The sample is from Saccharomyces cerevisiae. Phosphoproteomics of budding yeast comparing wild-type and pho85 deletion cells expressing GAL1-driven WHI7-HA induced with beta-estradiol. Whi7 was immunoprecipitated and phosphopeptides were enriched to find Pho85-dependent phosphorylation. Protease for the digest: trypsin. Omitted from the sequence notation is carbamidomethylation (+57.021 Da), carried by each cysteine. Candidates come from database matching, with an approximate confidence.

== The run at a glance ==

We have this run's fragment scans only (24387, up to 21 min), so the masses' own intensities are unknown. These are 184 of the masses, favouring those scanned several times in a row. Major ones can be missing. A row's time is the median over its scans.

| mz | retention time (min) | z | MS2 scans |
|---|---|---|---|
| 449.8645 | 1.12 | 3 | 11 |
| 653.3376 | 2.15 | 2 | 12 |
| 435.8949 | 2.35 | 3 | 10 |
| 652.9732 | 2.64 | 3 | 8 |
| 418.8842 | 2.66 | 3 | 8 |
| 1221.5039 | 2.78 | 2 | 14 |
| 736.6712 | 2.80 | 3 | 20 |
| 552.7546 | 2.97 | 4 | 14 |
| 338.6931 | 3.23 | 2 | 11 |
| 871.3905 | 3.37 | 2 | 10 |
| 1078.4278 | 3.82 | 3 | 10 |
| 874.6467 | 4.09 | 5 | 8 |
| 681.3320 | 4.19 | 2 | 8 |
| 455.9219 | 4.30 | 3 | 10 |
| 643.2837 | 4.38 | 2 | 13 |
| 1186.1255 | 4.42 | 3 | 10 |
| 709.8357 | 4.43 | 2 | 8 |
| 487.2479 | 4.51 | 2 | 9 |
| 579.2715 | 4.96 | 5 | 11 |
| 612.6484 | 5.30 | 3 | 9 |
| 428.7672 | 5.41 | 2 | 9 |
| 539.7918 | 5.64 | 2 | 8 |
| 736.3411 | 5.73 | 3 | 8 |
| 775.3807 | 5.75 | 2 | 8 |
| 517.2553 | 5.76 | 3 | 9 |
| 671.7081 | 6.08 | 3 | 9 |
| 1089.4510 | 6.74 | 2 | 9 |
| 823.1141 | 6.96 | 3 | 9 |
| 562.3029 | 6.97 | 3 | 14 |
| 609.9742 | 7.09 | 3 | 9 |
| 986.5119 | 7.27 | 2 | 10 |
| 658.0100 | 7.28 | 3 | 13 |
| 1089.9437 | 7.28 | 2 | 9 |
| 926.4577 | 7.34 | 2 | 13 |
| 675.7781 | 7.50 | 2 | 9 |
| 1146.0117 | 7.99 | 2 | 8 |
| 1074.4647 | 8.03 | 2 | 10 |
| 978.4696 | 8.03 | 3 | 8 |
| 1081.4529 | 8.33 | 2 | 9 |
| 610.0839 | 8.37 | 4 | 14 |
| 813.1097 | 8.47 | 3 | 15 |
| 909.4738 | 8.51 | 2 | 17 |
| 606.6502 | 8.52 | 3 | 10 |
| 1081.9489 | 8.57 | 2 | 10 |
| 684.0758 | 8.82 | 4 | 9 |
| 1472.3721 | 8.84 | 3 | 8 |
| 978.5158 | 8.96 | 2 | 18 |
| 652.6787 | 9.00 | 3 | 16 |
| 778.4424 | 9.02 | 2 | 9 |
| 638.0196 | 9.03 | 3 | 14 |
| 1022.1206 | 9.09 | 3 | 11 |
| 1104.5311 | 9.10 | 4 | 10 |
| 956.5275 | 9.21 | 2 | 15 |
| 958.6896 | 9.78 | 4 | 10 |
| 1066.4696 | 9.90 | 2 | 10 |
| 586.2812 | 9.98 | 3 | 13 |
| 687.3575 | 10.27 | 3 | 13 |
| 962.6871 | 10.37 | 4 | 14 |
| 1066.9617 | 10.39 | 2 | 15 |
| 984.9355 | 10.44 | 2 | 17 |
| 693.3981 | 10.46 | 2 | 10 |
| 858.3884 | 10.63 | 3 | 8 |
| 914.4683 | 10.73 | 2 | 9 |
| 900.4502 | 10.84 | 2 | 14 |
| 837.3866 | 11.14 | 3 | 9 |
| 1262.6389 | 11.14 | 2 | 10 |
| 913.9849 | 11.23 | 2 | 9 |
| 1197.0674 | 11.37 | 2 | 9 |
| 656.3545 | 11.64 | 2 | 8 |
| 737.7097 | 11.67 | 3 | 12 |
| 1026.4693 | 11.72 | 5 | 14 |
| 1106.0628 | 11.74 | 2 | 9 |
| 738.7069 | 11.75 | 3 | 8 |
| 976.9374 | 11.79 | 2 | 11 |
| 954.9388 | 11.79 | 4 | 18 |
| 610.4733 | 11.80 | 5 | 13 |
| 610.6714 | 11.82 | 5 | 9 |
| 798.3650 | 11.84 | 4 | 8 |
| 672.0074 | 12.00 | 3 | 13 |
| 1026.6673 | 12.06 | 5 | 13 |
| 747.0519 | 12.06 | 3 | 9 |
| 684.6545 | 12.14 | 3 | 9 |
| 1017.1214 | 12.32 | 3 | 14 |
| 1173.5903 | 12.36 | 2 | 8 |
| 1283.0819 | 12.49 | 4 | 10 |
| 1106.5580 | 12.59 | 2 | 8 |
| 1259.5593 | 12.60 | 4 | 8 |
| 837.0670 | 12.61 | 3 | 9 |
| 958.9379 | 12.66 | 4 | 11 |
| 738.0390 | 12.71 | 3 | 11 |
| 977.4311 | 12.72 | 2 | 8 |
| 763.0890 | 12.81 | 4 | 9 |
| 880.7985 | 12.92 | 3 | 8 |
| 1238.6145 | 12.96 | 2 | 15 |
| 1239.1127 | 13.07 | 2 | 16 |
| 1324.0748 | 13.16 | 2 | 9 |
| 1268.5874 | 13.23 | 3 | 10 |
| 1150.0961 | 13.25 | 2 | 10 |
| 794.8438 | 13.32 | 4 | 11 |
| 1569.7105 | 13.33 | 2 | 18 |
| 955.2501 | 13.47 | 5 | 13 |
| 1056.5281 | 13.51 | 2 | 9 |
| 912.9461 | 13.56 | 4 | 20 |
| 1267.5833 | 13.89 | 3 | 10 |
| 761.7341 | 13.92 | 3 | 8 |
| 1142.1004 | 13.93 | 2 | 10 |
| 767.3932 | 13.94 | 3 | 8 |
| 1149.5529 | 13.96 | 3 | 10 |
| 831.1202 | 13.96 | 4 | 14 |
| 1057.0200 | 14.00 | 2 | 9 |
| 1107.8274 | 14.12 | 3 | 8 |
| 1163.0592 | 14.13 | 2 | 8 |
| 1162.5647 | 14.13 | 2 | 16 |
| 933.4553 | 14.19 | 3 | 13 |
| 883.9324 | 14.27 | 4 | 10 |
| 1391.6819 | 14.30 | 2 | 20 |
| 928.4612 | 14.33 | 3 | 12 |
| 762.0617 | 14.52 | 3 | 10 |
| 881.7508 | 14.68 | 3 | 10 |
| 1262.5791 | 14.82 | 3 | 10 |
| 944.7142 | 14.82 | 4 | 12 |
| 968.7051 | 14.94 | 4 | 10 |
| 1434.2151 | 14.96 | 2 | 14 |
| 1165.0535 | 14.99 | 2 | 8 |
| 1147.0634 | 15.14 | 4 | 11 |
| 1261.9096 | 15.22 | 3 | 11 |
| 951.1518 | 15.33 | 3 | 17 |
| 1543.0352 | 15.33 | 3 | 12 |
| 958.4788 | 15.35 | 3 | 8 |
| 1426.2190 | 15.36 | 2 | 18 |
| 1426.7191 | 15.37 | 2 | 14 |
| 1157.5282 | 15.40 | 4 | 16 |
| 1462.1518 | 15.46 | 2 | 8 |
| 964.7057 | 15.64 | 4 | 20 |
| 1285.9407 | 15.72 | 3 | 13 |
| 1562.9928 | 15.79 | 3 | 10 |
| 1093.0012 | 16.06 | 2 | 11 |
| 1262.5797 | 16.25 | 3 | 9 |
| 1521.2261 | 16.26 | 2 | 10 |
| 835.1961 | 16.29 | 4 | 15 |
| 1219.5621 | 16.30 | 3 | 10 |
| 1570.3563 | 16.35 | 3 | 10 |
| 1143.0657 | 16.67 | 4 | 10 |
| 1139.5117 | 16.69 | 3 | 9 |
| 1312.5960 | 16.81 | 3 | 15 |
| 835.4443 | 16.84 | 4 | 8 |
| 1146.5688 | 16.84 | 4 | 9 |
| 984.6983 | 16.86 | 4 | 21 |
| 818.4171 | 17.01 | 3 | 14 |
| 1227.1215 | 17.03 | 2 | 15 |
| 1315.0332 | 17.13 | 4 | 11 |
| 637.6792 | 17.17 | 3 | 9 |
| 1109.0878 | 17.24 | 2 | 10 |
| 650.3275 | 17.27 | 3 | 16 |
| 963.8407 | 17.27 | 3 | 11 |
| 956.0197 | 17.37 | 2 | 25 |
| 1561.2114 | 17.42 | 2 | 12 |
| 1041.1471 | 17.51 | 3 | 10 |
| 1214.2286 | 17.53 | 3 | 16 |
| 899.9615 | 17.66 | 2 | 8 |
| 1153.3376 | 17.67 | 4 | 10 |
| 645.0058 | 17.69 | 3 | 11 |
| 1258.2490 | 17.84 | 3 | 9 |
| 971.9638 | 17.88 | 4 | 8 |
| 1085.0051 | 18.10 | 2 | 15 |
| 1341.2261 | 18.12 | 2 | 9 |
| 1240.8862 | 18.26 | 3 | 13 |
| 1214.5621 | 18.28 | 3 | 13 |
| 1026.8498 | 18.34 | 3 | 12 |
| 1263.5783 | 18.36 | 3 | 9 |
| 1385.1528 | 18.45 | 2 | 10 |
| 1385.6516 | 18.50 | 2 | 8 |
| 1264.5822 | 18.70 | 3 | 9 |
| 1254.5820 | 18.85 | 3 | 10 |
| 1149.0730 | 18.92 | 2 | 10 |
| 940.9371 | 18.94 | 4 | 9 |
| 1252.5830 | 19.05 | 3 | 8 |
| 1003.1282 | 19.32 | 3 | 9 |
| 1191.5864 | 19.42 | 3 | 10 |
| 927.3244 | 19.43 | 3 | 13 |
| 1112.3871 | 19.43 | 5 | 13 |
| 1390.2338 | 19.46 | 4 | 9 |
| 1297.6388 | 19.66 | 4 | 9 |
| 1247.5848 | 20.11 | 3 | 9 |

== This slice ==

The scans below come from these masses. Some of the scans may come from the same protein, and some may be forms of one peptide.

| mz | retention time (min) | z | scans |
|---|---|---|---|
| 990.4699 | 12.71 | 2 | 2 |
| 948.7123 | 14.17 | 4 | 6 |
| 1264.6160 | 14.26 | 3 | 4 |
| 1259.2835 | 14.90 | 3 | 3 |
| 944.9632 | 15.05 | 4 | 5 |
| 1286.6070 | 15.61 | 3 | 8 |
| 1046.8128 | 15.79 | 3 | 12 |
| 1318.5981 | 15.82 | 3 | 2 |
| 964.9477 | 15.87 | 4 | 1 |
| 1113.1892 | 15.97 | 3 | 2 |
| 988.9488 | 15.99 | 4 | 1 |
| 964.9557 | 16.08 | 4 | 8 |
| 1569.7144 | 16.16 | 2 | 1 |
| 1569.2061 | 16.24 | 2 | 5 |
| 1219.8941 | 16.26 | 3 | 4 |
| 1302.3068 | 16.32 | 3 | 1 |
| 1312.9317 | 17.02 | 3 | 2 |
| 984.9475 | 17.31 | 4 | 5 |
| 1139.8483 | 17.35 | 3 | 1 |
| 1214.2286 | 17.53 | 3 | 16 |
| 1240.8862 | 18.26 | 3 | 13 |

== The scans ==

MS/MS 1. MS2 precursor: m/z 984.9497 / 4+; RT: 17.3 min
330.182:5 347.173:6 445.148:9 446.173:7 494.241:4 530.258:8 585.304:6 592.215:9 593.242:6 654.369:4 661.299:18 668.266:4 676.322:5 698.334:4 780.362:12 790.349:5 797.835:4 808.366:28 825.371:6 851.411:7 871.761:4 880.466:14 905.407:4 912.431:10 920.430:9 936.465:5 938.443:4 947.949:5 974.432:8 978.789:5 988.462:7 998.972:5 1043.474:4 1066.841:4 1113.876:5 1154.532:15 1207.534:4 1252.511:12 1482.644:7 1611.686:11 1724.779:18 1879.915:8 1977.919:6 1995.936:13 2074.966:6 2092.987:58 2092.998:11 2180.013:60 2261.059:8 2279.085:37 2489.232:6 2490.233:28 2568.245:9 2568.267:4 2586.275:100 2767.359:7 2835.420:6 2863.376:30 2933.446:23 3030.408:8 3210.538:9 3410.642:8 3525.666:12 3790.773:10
Candidate peptides:
1. SKNAEMFPS(ph)PT(ph)PPLVSPTAVIEEENDDSVREFSR picked at isotope +1 (prob. 0.98)
Ions assigned: {"y7": 880.47, "y12": 1482.64, "y13": 1611.69, "y14": 1724.78, "y15^2": 912.43, "y16^2": 947.95, "y17": 1995.94, "y18": 2092.99, "y18^3": 698.33, "y19": 2180.01, "y20": 2279.09, "y22": 2489.23, "y23": 2586.28, "y27^3": 1043.47, "b3": 330.18, "b5": 530.26, "b6": 661.30, "b7": 808.37, "y10-17": 1207.53, "y13-17^2": 797.84, "y17-18": 1977.92, "y18-18": 2074.97, "y20-18": 2261.06, "y23-18": 2568.27, "y27-98": 3030.41, "b7-18": 790.35, "b9-98": 974.43, "b11-98": 1252.51, "b14-98^2": 780.36, "b21-17^2": 1154.53, "internal NAEM": 446.17, "y22 isotope": 2490.23}

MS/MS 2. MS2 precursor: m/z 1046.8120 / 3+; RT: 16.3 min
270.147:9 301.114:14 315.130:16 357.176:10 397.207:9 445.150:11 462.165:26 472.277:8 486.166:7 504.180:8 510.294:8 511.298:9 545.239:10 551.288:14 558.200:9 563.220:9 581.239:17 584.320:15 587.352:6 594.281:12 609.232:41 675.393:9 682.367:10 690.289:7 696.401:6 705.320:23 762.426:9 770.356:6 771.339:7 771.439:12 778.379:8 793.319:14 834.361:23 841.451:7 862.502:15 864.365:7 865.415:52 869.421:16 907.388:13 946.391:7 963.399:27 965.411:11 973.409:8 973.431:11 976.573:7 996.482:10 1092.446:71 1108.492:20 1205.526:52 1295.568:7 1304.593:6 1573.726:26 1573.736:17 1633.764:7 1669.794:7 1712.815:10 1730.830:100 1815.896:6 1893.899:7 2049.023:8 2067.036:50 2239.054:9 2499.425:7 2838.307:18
Candidate peptides:
1. NAEM(ox)FPSPT(ph)PPLVSPTAVIEEENDDSVR picked at isotope +1 (prob. 0.50)
2. NAEM(ox)FPSPTPPLVS(ph)PTAVIEEENDDSVR picked at isotope +1 (prob. 0.35)
Ions assigned (top candidate): {"y6": 705.32, "y7": 834.36, "y8": 963.40, "y9": 1092.45, "y10": 1205.53, "y11": 1304.59, "y14": 1573.74, "y19": 2067.04, "b3": 315.13, "b4": 462.17, "b5": 609.23, "b7": 793.32, "y19-18": 2049.02, "b5-64": 545.24, "b9-98": 973.41, "a5": 581.24, "internal PTA": 270.15, "internal SPTA": 357.18}

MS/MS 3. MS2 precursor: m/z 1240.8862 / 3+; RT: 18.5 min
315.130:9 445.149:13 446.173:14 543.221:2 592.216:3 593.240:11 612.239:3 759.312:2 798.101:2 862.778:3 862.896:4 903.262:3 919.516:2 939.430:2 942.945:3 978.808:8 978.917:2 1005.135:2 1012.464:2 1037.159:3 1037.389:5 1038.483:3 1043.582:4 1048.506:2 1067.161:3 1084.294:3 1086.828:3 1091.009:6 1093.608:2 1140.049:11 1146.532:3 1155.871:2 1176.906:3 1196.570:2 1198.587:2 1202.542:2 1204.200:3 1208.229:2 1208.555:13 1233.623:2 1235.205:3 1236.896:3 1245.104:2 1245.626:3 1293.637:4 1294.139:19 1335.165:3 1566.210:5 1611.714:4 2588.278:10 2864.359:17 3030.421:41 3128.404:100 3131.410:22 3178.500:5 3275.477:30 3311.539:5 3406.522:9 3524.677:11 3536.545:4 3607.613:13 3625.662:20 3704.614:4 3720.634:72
Candidate peptides:
1. NAEMFPS(ph)PT(ph)PPLVSPTAVIEEENDDSVREFSR (prob. 0.90)
Ions assigned: {"y13": 1611.71, "y14^2": 862.90, "y20^2": 1140.05, "y21^2": 1196.57, "y22^2": 1245.10, "y23^2": 1293.64, "y25": 2864.36, "y27": 3128.40, "y28": 3275.48, "y29": 3406.52, "b3": 315.13, "b4": 446.17, "b5": 593.24, "y16-17^2": 939.43, "y18-17^2": 1038.48, "y24-98^2": 1335.17, "y27-98": 3030.42, "b7-98": 759.31, "b9-98": 1037.39, "precursor-98^3": 1208.23, "precursor-17^3": 1235.21, "precursor": 3720.63}

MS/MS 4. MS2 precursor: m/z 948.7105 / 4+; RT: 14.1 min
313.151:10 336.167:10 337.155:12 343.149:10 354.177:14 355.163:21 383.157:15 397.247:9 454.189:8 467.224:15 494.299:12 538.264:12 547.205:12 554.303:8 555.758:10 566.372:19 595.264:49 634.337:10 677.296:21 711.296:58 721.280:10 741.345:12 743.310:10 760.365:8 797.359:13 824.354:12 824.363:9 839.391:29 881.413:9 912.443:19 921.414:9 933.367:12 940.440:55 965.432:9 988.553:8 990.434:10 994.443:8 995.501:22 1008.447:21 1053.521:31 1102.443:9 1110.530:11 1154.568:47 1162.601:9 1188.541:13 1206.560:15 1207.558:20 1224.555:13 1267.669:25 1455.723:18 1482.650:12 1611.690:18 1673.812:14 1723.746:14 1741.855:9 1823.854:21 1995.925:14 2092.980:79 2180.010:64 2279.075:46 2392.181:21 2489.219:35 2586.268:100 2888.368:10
Candidate peptides:
1. SKNAEM(ox)FPSPTPPLVSPTAVIEEENDDSVREFSR (prob. 0.99)
Ions assigned: {"y4": 538.26, "y8": 995.50, "y9": 1110.53, "y9^2": 555.76, "y10": 1224.56, "y12": 1482.65, "y13": 1611.69, "y15": 1823.85, "y17": 1995.93, "y18": 2092.98, "y19": 2180.01, "y20": 2279.08, "y20^3": 760.37, "y21": 2392.18, "y22": 2489.22, "y23": 2586.27, "b6": 677.30, "b7": 824.36, "b8": 921.41, "b9": 1008.45, "b11": 1206.56, "b3-17": 313.15, "b9-18": 990.43, "b11-18": 1188.54, "b11-17^2": 595.26, "internal PLVS": 397.25, "internal PPLVS": 494.30, "b11 isotope": 1207.56}

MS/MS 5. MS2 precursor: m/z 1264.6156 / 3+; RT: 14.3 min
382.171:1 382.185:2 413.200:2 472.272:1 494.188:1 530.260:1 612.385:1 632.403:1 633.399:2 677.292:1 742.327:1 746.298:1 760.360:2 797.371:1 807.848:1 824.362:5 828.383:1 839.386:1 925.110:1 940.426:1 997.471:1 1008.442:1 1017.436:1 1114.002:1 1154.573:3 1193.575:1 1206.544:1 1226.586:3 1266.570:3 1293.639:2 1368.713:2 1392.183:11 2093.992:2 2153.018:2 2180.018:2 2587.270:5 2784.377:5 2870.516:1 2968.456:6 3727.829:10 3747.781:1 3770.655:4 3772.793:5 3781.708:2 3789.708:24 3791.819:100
The same neutral mass as scan 4, in a different charge state and at about the same time. Recurring here: that scan's b6, b7, b9, b11 and y19.
Candidate peptides:
1. SKNAEM(ox)FPSPTPPLVSPTAVIEEENDDSVREFSR (prob. 0.60)
Ions assigned: {"y19": 2180.02, "y23^2": 1293.64, "y25": 2784.38, "y27": 2968.46, "b5": 530.26, "b6": 677.29, "b7": 824.36, "b9": 1008.44, "b11": 1206.54, "b7-64": 760.36, "precursor": 3791.82}

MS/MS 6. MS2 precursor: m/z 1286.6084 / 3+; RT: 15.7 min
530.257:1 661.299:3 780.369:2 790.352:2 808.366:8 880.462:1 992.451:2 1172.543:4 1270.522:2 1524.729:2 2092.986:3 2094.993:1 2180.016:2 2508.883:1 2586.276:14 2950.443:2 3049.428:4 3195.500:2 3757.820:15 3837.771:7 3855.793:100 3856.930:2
Candidate peptides:
1. SKNAEMFPSPT(ph)PPLVSPTAVIEEENDDSVREFSR picked at isotope +2 (prob. 0.60)
Ions assigned: {"y7": 880.46, "y18": 2092.99, "y19": 2180.02, "y23": 2586.28, "y27^2": 1524.73, "y28": 3195.50, "b5": 530.26, "b6": 661.30, "b7": 808.37, "b9": 992.45, "b11": 1270.52, "y27-98": 2950.44, "b7-18": 790.35, "b11-98": 1172.54, "a7": 780.37, "precursor": 3855.79}

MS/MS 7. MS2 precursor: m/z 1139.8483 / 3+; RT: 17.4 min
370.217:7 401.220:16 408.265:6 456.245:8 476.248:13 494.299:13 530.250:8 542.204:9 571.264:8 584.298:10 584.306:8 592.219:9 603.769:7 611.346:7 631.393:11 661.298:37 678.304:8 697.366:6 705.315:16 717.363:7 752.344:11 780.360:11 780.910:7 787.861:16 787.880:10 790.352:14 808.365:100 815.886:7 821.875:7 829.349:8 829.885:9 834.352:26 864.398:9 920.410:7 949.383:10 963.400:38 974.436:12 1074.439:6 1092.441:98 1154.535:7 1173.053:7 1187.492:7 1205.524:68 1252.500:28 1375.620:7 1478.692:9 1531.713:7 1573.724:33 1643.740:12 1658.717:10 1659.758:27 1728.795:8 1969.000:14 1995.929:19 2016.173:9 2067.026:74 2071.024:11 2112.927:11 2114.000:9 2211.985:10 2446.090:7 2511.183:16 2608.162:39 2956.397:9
Candidate peptides:
1. SKNAEMFPS(ph)PT(ph)PPLVSPTAVIEEENDDSVR picked at isotope +1 (prob. 0.98)
Ions assigned: {"y4": 476.25, "y6": 705.32, "y7": 834.35, "y8": 963.40, "y9": 1092.44, "y10": 1205.52, "y12": 1375.62, "y14": 1573.72, "y19": 2067.03, "y21^2": 1173.05, "b4": 401.22, "b5": 530.25, "b6": 661.30, "b7": 808.37, "b14^2": 829.35, "b19": 2112.93, "b20": 2211.99, "y9-18": 1074.44, "y15-17": 1643.74, "y15-18^2": 821.88, "y23-98": 2511.18, "b7-18": 790.35, "b9-98": 974.44, "b11-98": 1252.50, "b14-98^2": 780.36, "b15-98^2": 829.89, "b20-98": 2114.00, "b21-17^2": 1154.54, "internal PPLVS": 494.30}

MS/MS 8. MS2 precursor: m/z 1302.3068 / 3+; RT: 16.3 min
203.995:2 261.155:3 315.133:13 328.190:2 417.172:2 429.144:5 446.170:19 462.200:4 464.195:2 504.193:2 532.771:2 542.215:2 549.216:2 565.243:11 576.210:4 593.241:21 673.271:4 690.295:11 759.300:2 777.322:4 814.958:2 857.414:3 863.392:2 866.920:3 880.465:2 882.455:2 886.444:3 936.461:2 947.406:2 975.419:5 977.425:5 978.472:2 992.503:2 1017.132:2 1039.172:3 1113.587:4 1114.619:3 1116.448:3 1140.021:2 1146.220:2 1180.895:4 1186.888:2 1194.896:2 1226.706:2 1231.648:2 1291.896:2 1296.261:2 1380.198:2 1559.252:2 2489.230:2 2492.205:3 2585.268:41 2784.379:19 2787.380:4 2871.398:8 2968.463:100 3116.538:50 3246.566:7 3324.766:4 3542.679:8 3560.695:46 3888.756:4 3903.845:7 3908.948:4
Candidate peptides:
1. NAEMFPSPTPPLVSPTAVIEEENDDSVREFSRTLK picked at isotope +2 (prob. 0.30)
2. NAEMFPSPTPPLVSPTAVIEEEN(deam)DDSVREFSRTLK picked at isotope +1 (prob. 0.30)
Ions assigned (top candidate): {"b3": 315.13, "b4": 446.17, "b5": 593.24, "b6": 690.30, "b7": 777.32, "b9": 975.42, "b32": 3542.68, "b4-17": 429.14, "b5-17": 576.21, "b6-17": 673.27, "b7-18": 759.30, "a5": 565.24}

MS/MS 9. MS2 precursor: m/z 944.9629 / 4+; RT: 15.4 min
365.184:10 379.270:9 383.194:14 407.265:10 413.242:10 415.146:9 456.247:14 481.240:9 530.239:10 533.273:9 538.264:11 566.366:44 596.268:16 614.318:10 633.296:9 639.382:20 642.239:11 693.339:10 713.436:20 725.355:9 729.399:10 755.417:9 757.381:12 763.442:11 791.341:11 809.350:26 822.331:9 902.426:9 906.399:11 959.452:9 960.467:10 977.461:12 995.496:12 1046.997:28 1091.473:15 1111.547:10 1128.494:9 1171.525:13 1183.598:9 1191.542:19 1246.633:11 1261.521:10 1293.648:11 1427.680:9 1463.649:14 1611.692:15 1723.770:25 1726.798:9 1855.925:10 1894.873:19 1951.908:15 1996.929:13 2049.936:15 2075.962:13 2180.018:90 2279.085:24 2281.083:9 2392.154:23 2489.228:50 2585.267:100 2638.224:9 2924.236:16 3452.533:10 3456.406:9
Relative to scan 4, this peptide measures about 14.99 Da lighter. Shared peaks include that scan's y4, y8, y13, y19, y20, y21 and y22. Moved by the same mass: that scan's b11 to 1191.54.
Candidate peptides:
1. SKN(deam)AEMFPSPTPPLVSPTAVIEEENDDSVREFSR (prob. 0.80)
Ions assigned: {"y4": 538.26, "y8": 995.50, "y13": 1611.69, "y16": 1894.87, "y18^2": 1047.00, "y19": 2180.02, "y20": 2279.09, "y21": 2392.15, "y22": 2489.23, "y23^2": 1293.65, "b7": 809.35, "b8": 906.40, "b11": 1191.54, "b11^2": 596.27, "y18-17": 2075.96, "y26-17^2": 1427.68, "b7-18": 791.34, "internal PSPT": 383.19, "internal PPLV": 407.27, "internal AVIE": 413.24}

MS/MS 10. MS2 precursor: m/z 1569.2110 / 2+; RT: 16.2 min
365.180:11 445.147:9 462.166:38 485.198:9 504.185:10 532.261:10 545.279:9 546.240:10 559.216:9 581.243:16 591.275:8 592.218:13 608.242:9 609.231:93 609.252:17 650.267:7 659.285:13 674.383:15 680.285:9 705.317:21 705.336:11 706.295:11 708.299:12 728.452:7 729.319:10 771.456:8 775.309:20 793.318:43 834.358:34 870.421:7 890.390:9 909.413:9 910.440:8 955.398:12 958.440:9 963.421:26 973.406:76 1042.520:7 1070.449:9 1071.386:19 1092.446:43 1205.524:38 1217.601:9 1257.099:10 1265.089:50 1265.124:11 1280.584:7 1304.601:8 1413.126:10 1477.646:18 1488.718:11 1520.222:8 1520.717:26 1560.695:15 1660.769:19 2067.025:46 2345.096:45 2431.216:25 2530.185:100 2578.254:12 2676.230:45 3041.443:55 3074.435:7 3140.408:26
Candidate peptides:
1. NAEM(ox)FPSPT(ph)PPLVSPTAVIEEENDDSVR (prob. 0.90)
2. NAEM(ox)FPS(ph)PTPPLVSPTAVIEEENDDSVR (prob. 0.05)
Ions assigned (top candidate): {"y5": 591.28, "y6": 705.32, "y7": 834.36, "y9": 1092.45, "y10": 1205.52, "y11": 1304.60, "y15": 1660.77, "y19": 2067.03, "y21": 2345.10, "y23^2": 1265.09, "y24": 2676.23, "b4": 462.17, "b5": 609.23, "b6": 706.30, "b7": 793.32, "b9": 1071.39, "b13": 1477.65, "y23-98": 2431.22, "y24-98": 2578.25, "b7-64": 729.32, "b7-18": 775.31, "b9-98": 973.41, "a5": 581.24, "precursor-98^2": 1520.22, "precursor-17^2": 1560.70, "precursor-98^2 isotope": 1520.72}

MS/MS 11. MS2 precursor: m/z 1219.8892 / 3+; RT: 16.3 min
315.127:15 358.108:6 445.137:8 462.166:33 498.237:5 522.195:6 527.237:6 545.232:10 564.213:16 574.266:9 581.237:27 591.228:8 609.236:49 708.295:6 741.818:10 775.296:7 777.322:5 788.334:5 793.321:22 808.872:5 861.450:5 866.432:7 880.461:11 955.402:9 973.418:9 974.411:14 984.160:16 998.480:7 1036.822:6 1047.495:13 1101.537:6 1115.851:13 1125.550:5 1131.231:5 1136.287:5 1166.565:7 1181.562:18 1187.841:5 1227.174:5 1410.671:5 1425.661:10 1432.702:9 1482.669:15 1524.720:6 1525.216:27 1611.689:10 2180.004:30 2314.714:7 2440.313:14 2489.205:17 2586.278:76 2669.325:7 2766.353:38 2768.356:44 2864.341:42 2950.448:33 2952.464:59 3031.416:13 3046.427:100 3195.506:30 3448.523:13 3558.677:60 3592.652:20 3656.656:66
Candidate peptides:
1. NAEM(ox)FPSPT(ph)PPLVSPTAVIEEENDDSVREFSR picked at isotope +1 (prob. 0.80)
Ions assigned: {"y7": 880.46, "y12": 1482.67, "y12^2": 741.82, "y13": 1611.69, "y17^2": 998.48, "y19": 2180.00, "y22": 2489.21, "y23": 2586.28, "y25": 2864.34, "y27^2": 1524.72, "y28": 3195.51, "b3": 315.13, "b4": 462.17, "b5": 609.24, "b7": 793.32, "y24-98": 2669.33, "y25-98": 2766.35, "y27-98": 2950.45, "y27-17": 3031.42, "b4-17": 445.14, "b5-18": 591.23, "b7-18": 775.30, "b9-98": 973.42, "a5": 581.24, "precursor": 3656.66, "y27^2 isotope": 1525.22}

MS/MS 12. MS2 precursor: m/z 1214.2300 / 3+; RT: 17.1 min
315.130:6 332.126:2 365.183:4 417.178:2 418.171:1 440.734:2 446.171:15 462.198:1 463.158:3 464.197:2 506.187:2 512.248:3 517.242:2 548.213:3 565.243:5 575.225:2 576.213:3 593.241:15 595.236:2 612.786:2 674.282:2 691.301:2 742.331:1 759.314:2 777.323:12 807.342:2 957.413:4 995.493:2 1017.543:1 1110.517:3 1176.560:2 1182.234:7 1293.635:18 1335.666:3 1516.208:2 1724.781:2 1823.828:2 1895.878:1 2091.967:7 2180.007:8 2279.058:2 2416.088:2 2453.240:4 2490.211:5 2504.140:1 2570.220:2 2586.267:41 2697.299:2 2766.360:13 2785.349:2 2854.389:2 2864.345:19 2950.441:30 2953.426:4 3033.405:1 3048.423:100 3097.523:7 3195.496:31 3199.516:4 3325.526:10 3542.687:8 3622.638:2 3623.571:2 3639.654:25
Relative to scan 3, the neutral mass is about 79.97 Da lighter. Recurring here: that scan's b3, b4, b5, y23^2 and y25. Moved by the same mass: scan 3's y27 to 3048.42, y28 to 3195.50.
Candidate peptides:
1. NAEMFPSPT(ph)PPLVSPTAVIEEENDDSVREFSR (prob. 0.75)
2. NAEMFPS(ph)PTPPLVSPTAVIEEENDDSVREFSR (prob. 0.10)
Ions assigned (top candidate): {"y7^2": 440.73, "y8": 995.49, "y9": 1110.52, "y10^2": 612.79, "y14": 1724.78, "y15": 1823.83, "y19": 2180.01, "y20": 2279.06, "y23": 2586.27, "y23^2": 1293.64, "y25": 2864.35, "y27": 3048.42, "y28": 3195.50, "b3": 315.13, "b4": 446.17, "b5": 593.24, "b7": 777.32, "y25-98": 2766.36, "y27-98": 2950.44, "y27-17^2": 1516.21, "y28-98": 3097.52, "b5-18": 575.23, "b5-17": 576.21, "b7-18": 759.31, "b9-98": 957.41, "a5": 565.24, "internal AEM": 332.13, "internal PSPT(ph)": 463.16}

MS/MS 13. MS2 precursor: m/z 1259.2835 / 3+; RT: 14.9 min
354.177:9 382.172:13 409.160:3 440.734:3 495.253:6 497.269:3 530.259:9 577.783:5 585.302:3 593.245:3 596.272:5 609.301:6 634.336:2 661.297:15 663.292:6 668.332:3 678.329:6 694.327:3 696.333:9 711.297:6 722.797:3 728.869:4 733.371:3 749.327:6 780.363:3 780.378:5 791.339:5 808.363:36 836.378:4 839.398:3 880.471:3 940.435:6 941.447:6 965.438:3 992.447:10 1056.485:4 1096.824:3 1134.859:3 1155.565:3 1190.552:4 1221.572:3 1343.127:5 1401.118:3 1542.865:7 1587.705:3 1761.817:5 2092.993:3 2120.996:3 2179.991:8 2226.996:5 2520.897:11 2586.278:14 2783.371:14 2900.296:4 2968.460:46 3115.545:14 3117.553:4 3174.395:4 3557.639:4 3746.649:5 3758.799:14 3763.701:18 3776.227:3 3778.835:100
Relative to scan 4, this peptide measures about 15.98 Da lighter. The peaks in common include that scan's y18, y19 and y23. Moved by the same mass: that scan's b6 to 661.30, b7 to 808.36, b9 to 992.45, b11 to 1190.55.
Candidate peptides:
1. SKNAEMFPSPTPPLVSPTAVIEEENDDSVREFSR (prob. 0.60)
Ions assigned: {"y7": 880.47, "y7^2": 440.73, "y18": 2092.99, "y19": 2179.99, "y23": 2586.28, "y27": 2968.46, "y28": 3115.55, "b5": 530.26, "b6": 661.30, "b7": 808.36, "b9": 992.45, "b11": 1190.55, "b7-17": 791.34, "a7": 780.38}

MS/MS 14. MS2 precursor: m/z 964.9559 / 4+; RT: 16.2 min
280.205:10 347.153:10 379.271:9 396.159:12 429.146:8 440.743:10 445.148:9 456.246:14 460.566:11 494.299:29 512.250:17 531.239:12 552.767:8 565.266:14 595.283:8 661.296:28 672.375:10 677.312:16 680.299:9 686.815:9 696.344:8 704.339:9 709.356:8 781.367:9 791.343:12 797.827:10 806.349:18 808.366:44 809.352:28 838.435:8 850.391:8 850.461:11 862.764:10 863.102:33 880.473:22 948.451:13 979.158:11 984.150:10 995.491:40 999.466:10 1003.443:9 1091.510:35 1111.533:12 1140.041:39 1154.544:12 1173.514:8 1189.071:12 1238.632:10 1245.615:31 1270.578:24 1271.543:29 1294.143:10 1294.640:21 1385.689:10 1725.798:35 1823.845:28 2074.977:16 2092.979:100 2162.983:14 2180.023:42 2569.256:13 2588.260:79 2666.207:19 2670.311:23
Candidate peptides:
1. SKNAEMFPS(ph)PTPPLVSPTAVIEEENDDSVREFSR picked at isotope +1 (prob. 0.40)
2. SKNAEMFPSPT(ph)PPLVSPTAVIEEENDDSVREFSR picked at isotope +1 (prob. 0.40)
3. SKN(deam)AEMFPS(ph)PTPPLVSPTAVIEEENDDSVREFSR (prob. 0.10)
Ions assigned (top candidate): {"y7": 880.47, "y7^2": 440.74, "y8": 995.49, "y11^2": 677.31, "y13^2": 806.35, "y15": 1823.85, "y18": 2092.98, "y19": 2180.02, "y20^2": 1140.04, "y23^3": 862.76, "b6": 661.30, "b7": 808.37, "y13-17^2": 797.83, "y18-18": 2074.98, "y19-17": 2162.98, "y23-17": 2569.26, "y24-17": 2670.31, "b5-18": 512.25, "b7-17": 791.34, "internal PPLVS": 494.30, "y23^3 isotope": 863.10}

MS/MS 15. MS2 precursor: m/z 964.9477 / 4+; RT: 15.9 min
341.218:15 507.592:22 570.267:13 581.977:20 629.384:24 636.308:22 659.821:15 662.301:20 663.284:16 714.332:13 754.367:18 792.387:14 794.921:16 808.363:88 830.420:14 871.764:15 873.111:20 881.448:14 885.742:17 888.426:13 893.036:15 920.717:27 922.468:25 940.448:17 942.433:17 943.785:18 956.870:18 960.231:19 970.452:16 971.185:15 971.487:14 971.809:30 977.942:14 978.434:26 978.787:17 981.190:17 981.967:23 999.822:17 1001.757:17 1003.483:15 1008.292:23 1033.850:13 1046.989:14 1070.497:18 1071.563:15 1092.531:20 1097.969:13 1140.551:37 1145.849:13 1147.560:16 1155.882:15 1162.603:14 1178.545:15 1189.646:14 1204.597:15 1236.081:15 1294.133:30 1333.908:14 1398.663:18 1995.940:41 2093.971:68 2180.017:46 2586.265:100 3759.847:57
Candidate peptides:
1. SKNAEMFPS(ph)PTPPLVSPTAVIEEEN(deam)DDSVREFSR (prob. 0.30)
2. SKNAEMFPS(ph)PTPPLVSPTAVIEEENDDSVREFSR picked at isotope +1 (prob. 0.15)
3. SKNAEMFPSPT(ph)PPLVSPTAVIEEENDDSVREFSR picked at isotope +1 (prob. 0.10)
Ions assigned (top candidate): {"y18": 2093.97, "y20^2": 1140.55, "y23^2": 1294.13, "b7": 808.36, "b22-18^2": 1178.55, "precursor-98^4": 940.45}

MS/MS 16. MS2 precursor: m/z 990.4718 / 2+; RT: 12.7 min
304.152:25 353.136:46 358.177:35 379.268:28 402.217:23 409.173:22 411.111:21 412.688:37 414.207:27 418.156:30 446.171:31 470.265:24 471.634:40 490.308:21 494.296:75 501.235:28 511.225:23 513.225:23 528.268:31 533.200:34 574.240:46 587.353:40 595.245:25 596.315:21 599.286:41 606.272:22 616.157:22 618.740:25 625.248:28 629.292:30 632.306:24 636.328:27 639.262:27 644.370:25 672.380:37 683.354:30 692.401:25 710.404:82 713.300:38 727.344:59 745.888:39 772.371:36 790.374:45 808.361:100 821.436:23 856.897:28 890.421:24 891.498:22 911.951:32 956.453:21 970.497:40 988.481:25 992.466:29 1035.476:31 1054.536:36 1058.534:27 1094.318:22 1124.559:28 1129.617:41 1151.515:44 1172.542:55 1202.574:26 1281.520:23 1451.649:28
Candidate peptides:
1. SKNAEMFPSPT(ph)PPLVSPT (prob. 0.25)
Ions assigned: {"y3": 304.15, "y7": 710.40, "y9": 988.48, "y11": 1172.54, "b7": 808.36, "b9": 992.47, "y7-18": 692.40, "b5-17": 513.23}

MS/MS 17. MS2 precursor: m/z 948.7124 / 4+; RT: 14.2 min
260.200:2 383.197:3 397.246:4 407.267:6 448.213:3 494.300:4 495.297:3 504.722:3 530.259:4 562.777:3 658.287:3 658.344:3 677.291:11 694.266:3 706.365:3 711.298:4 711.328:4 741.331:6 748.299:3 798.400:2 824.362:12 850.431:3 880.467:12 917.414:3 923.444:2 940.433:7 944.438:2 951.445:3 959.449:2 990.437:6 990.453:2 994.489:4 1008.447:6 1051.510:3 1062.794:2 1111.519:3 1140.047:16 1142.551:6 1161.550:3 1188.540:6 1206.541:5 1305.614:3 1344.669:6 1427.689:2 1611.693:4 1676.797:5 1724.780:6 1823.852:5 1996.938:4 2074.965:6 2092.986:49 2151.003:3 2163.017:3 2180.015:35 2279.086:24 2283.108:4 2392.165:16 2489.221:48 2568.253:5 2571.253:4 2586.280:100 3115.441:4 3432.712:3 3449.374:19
Same precursor as scan 4 and at about the same time. Recurring here: that scan's y13, y15, y18, y19, y20, y21, y22 and y23.
Candidate peptides:
1. SKNAEM(ox)FPSPTPPLVSPTAVIEEENDDSVREFSR (prob. 0.90)
Ions assigned: {"y7": 880.47, "y13": 1611.69, "y14": 1724.78, "y15": 1823.85, "y18": 2092.99, "y19": 2180.02, "y20": 2279.09, "y20^2": 1140.05, "y21": 2392.17, "y22": 2489.22, "y23": 2586.28, "b5": 530.26, "b6": 677.29, "b7": 824.36, "b9": 1008.45, "b11": 1206.54, "b16^2": 850.43, "b24": 2568.25, "y18-18": 2074.97, "y26-17^2": 1427.69, "b9-18": 990.44, "b11-64": 1142.55, "b11-18": 1188.54, "b15-17^2": 798.40, "internal PSPT": 383.20, "internal PLVS": 397.25, "internal PPLV": 407.27, "internal PPLVS": 494.30}

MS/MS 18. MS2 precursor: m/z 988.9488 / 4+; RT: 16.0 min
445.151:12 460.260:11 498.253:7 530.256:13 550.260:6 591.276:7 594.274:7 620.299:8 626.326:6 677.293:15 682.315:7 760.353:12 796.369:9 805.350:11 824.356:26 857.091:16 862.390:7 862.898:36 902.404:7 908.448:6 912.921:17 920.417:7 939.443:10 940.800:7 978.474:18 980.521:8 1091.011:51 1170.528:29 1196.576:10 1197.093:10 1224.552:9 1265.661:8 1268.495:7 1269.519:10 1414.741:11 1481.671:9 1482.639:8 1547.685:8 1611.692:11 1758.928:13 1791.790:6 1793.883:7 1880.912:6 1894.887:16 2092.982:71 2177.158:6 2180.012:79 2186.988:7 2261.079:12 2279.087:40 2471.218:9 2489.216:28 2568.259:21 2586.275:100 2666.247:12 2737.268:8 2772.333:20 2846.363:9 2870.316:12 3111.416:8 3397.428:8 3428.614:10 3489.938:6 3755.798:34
Candidate peptides:
1. SKNAEM(ox)FPS(ph)PT(ph)PPLVSPTAVIEEENDDSVREFSR picked at isotope +1 (prob. 0.90)
Ions assigned: {"y8^2": 498.25, "y10": 1224.55, "y12": 1482.64, "y13": 1611.69, "y14^2": 862.90, "y16": 1894.89, "y18": 2092.98, "y19": 2180.01, "y20": 2279.09, "y20^3": 760.35, "y21^2": 1196.58, "y22": 2489.22, "y23": 2586.28, "b5": 530.26, "b6": 677.29, "b7": 824.36, "y8-17": 978.47, "y16-17^2": 939.44, "y20-18": 2261.08, "y22-18": 2471.22, "y23-18": 2568.26, "y25-18": 2846.36, "y27-17": 3111.42, "b11-98": 1268.50, "b30-17": 3397.43, "a7": 796.37}

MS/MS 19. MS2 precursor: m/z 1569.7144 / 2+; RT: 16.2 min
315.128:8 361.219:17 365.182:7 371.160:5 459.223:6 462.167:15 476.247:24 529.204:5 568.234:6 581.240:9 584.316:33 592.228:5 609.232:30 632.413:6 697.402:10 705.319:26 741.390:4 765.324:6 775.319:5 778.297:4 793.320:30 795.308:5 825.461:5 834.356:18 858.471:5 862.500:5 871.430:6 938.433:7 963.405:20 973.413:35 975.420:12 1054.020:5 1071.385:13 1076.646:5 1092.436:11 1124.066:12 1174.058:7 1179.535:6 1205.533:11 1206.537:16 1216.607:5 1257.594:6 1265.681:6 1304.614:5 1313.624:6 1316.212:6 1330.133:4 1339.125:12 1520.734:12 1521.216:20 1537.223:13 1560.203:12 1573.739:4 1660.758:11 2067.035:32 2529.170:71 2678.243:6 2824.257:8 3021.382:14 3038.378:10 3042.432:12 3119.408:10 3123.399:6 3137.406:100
Candidate peptides:
1. NAEM(ox)FPSPT(ph)PPLVSPTAVIEEENDDSVR picked at isotope +1 (prob. 0.95)
Ions assigned: {"y3": 361.22, "y4": 476.25, "y6": 705.32, "y7": 834.36, "y8": 963.41, "y9": 1092.44, "y10": 1205.53, "y11": 1304.61, "y14": 1573.74, "y15": 1660.76, "y19": 2067.04, "y23": 2529.17, "b3": 315.13, "b4": 462.17, "b5": 609.23, "b7": 793.32, "b9": 1071.39, "y4-17": 459.22, "y16-18^2": 871.43, "y21-98^2": 1124.07, "y24-17^2": 1330.13, "b7-18": 775.32, "b9-98": 973.41, "a5": 581.24, "a7": 765.32, "precursor-18^2": 1560.20, "precursor": 3137.41, "y10 isotope": 1206.54}

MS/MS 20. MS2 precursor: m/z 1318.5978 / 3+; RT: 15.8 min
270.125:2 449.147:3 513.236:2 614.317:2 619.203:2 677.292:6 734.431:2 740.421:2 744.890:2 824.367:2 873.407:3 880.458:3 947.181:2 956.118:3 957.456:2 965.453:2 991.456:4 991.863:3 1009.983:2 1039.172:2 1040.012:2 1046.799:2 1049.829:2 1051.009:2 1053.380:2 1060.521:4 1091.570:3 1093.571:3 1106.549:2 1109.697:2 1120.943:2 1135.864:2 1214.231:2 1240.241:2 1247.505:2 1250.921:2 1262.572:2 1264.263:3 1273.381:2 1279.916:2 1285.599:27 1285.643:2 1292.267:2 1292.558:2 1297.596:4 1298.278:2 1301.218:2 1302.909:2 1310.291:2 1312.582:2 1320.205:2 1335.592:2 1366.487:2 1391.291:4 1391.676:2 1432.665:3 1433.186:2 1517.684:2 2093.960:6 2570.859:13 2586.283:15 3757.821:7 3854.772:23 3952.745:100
Candidate peptides:
1. SKNAEM(ox)FPS(ph)PT(ph)PPLVSPTAVIEEENDDSVREFSR picked at isotope +2 (prob. 0.45)
Ions assigned: {"y7": 880.46, "y23": 2586.28, "y25^2": 1432.67, "b6": 677.29, "b7": 824.37, "b11": 1366.49, "y11-18": 1335.59, "b5-17": 513.24}

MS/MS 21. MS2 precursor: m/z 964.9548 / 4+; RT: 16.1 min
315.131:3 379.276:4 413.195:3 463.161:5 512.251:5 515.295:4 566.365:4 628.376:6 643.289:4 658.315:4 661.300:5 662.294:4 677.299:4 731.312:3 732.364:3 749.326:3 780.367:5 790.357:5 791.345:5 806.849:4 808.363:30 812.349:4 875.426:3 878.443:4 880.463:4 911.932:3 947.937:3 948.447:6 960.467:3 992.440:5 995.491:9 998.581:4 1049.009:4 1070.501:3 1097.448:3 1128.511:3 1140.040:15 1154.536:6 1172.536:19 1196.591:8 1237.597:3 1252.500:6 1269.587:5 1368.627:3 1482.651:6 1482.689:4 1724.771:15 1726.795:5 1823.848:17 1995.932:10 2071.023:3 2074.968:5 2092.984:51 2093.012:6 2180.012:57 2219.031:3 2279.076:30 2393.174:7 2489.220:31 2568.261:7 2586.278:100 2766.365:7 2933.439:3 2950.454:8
Candidate peptides:
1. SKNAEMFPSPT(ph)PPLVSPTAVIEEENDDSVREFSR picked at isotope +1 (prob. 0.55)
2. SKNAEMFPS(ph)PTPPLVSPTAVIEEENDDSVREFSR picked at isotope +1 (prob. 0.45)
Ions assigned (top candidate): {"y7": 880.46, "y8": 995.49, "y11^2": 677.30, "y12": 1482.65, "y14": 1724.77, "y15": 1823.85, "y16^2": 947.94, "y17": 1995.93, "y18": 2092.98, "y19": 2180.01, "y20": 2279.08, "y20^2": 1140.04, "y21^2": 1196.59, "y22": 2489.22, "y23": 2586.28, "b6": 661.30, "b7": 808.36, "b9": 992.44, "y18-18": 2074.97, "y23-18": 2568.26, "y25-98": 2766.37, "y27-98": 2950.45, "b5-18": 512.25, "b6-18": 643.29, "b7-18": 790.36, "b7-17": 791.35, "b11-98": 1172.54, "b11-18": 1252.50, "b12-98": 1269.59, "b14-18^2": 780.37, "internal NAE": 315.13, "internal PSPT(ph)": 463.16}

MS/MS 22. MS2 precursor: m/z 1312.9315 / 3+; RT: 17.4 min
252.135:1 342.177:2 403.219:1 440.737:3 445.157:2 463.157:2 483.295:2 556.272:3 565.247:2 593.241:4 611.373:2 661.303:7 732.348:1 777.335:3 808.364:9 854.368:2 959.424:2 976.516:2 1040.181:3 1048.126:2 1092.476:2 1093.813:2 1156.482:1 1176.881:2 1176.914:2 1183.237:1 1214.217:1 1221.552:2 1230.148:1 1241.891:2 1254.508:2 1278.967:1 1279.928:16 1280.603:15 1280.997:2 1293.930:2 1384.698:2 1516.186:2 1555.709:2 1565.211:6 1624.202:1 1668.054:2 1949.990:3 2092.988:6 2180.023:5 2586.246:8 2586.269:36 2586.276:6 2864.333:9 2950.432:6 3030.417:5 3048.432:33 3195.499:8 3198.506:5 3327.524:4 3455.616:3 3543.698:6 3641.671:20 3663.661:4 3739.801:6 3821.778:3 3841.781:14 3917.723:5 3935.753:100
Candidate peptides:
1. SKNAEMFPS(ph)PT(ph)PPLVSPTAVIEEENDDSVREFSR picked at isotope +1 (prob. 0.85)
Ions assigned: {"y7^2": 440.74, "y18": 2092.99, "y19": 2180.02, "y23": 2586.27, "y25": 2864.33, "y26^2": 1516.19, "b6": 661.30, "b7": 808.36, "y14-17^2": 854.37, "y27-98": 3030.42, "y27-18^2": 1555.71, "b33-98": 3663.66, "precursor-98^3": 1279.93, "precursor": 3935.75}

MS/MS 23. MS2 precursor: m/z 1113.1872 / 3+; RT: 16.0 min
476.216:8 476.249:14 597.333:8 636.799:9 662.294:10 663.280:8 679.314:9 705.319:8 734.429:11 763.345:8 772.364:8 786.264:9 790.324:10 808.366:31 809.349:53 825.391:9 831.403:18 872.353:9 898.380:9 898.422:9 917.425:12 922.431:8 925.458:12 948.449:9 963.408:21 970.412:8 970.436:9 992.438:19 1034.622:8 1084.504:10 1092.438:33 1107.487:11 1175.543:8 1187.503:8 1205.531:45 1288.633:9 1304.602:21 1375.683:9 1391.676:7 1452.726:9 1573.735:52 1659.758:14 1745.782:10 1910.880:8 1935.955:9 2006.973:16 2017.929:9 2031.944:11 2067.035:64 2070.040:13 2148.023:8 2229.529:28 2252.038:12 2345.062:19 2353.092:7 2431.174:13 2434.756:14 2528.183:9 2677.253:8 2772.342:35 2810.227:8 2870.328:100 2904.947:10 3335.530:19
Candidate peptides:
1. SKNAEMFPSPT(ph)PPLVSPTAVIEEENDDSVR picked at isotope +1 (prob. 0.40)
2. SKN(deam)AEMFPSPT(ph)PPLVSPTAVIEEENDDSVR (prob. 0.40)
Ions assigned (top candidate): {"y4": 476.25, "y6": 705.32, "y8": 963.41, "y9": 1092.44, "y10": 1205.53, "y11": 1304.60, "y14": 1573.74, "y19": 2067.04, "b7": 808.37, "y10-18": 1187.50, "y12-18^2": 679.31, "y23-98": 2431.17, "b15-17": 1659.76, "b16-18": 1745.78, "b17-17^2": 922.43}

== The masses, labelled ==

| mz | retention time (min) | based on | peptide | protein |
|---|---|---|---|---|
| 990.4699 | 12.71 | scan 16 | SKNAEMFPSPT(ph)PPLVSPT (only a guess) | SRL3, if the peptide is right |
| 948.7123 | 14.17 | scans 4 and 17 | SKNAEM(ox)FPSPTPPLVSPTAVIEEENDDSVREFSR | SRL3 |
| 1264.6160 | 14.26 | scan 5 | SKNAEM(ox)FPSPTPPLVSPTAVIEEENDDSVREFSR (uncertain) | SRL3, if the peptide is right |
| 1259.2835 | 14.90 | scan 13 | SKNAEMFPSPTPPLVSPTAVIEEENDDSVREFSR (uncertain) | SRL3, if the peptide is right |
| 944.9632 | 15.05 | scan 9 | SKN(deam)AEMFPSPTPPLVSPTAVIEEENDDSVREFSR (uncertain) | SRL3, if the peptide is right |
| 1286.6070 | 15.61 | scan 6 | SKNAEMFPSPT(ph)PPLVSPTAVIEEENDDSVREFSR picked at isotope +2 (uncertain) | SRL3, if the peptide is right |
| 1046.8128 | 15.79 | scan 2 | NAEM(ox)FPSPT(ph)PPLVSPTAVIEEENDDSVR picked at isotope +1 (site uncertain) | SRL3 |
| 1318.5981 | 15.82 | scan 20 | SKNAEM(ox)FPS(ph)PT(ph)PPLVSPTAVIEEENDDSVREFSR picked at isotope +2 (only a guess) | SRL3, if the peptide is right |
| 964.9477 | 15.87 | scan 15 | SKNAEMFPS(ph)PTPPLVSPTAVIEEEN(deam)DDSVREFSR (only a guess) | SRL3, if the peptide is right |
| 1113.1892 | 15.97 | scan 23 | SKNAEMFPSPT(ph)PPLVSPTAVIEEENDDSVR picked at isotope +1 (only a guess) | SRL3, if the peptide is right |
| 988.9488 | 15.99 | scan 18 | SKNAEM(ox)FPS(ph)PT(ph)PPLVSPTAVIEEENDDSVREFSR picked at isotope +1 | SRL3 |
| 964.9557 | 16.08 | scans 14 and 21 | SKNAEMFPSPT(ph)PPLVSPTAVIEEENDDSVREFSR picked at isotope +1 (site uncertain) | SRL3 |
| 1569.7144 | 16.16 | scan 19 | NAEM(ox)FPSPT(ph)PPLVSPTAVIEEENDDSVR picked at isotope +1 | SRL3 |
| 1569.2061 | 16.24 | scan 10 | NAEM(ox)FPSPT(ph)PPLVSPTAVIEEENDDSVR (site uncertain) | SRL3 |
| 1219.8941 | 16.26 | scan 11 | NAEM(ox)FPSPT(ph)PPLVSPTAVIEEENDDSVREFSR picked at isotope +1 (uncertain) | SRL3, if the peptide is right |
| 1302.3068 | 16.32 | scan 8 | NAEMFPSPTPPLVSPTAVIEEENDDSVREFSRTLK picked at isotope +2 (only a guess) | SRL3, if the peptide is right |
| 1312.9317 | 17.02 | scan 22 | SKNAEMFPS(ph)PT(ph)PPLVSPTAVIEEENDDSVREFSR picked at isotope +1 | SRL3 |
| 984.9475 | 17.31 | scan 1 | SKNAEMFPS(ph)PT(ph)PPLVSPTAVIEEENDDSVREFSR picked at isotope +1 | SRL3 |
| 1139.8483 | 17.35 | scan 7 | SKNAEMFPS(ph)PT(ph)PPLVSPTAVIEEENDDSVR picked at isotope +1 | SRL3 |
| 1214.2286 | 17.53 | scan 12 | NAEMFPSPT(ph)PPLVSPTAVIEEENDDSVREFSR (site uncertain) | SRL3 |
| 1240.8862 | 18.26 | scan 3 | NAEMFPS(ph)PT(ph)PPLVSPTAVIEEENDDSVREFSR | SRL3 |

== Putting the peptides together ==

- Scans 1, 2, 3, 4, 7, 10, 12, 14, 17, 18, 19, 21 and 22: 4 peptides of Protein SRL3 (SRL3, P36167). These scans cover residues 90-123 of its 246 residues. Scans 5, 6, 8, 9, 11, 13, 15, 16, 20 and 23 may belong here too.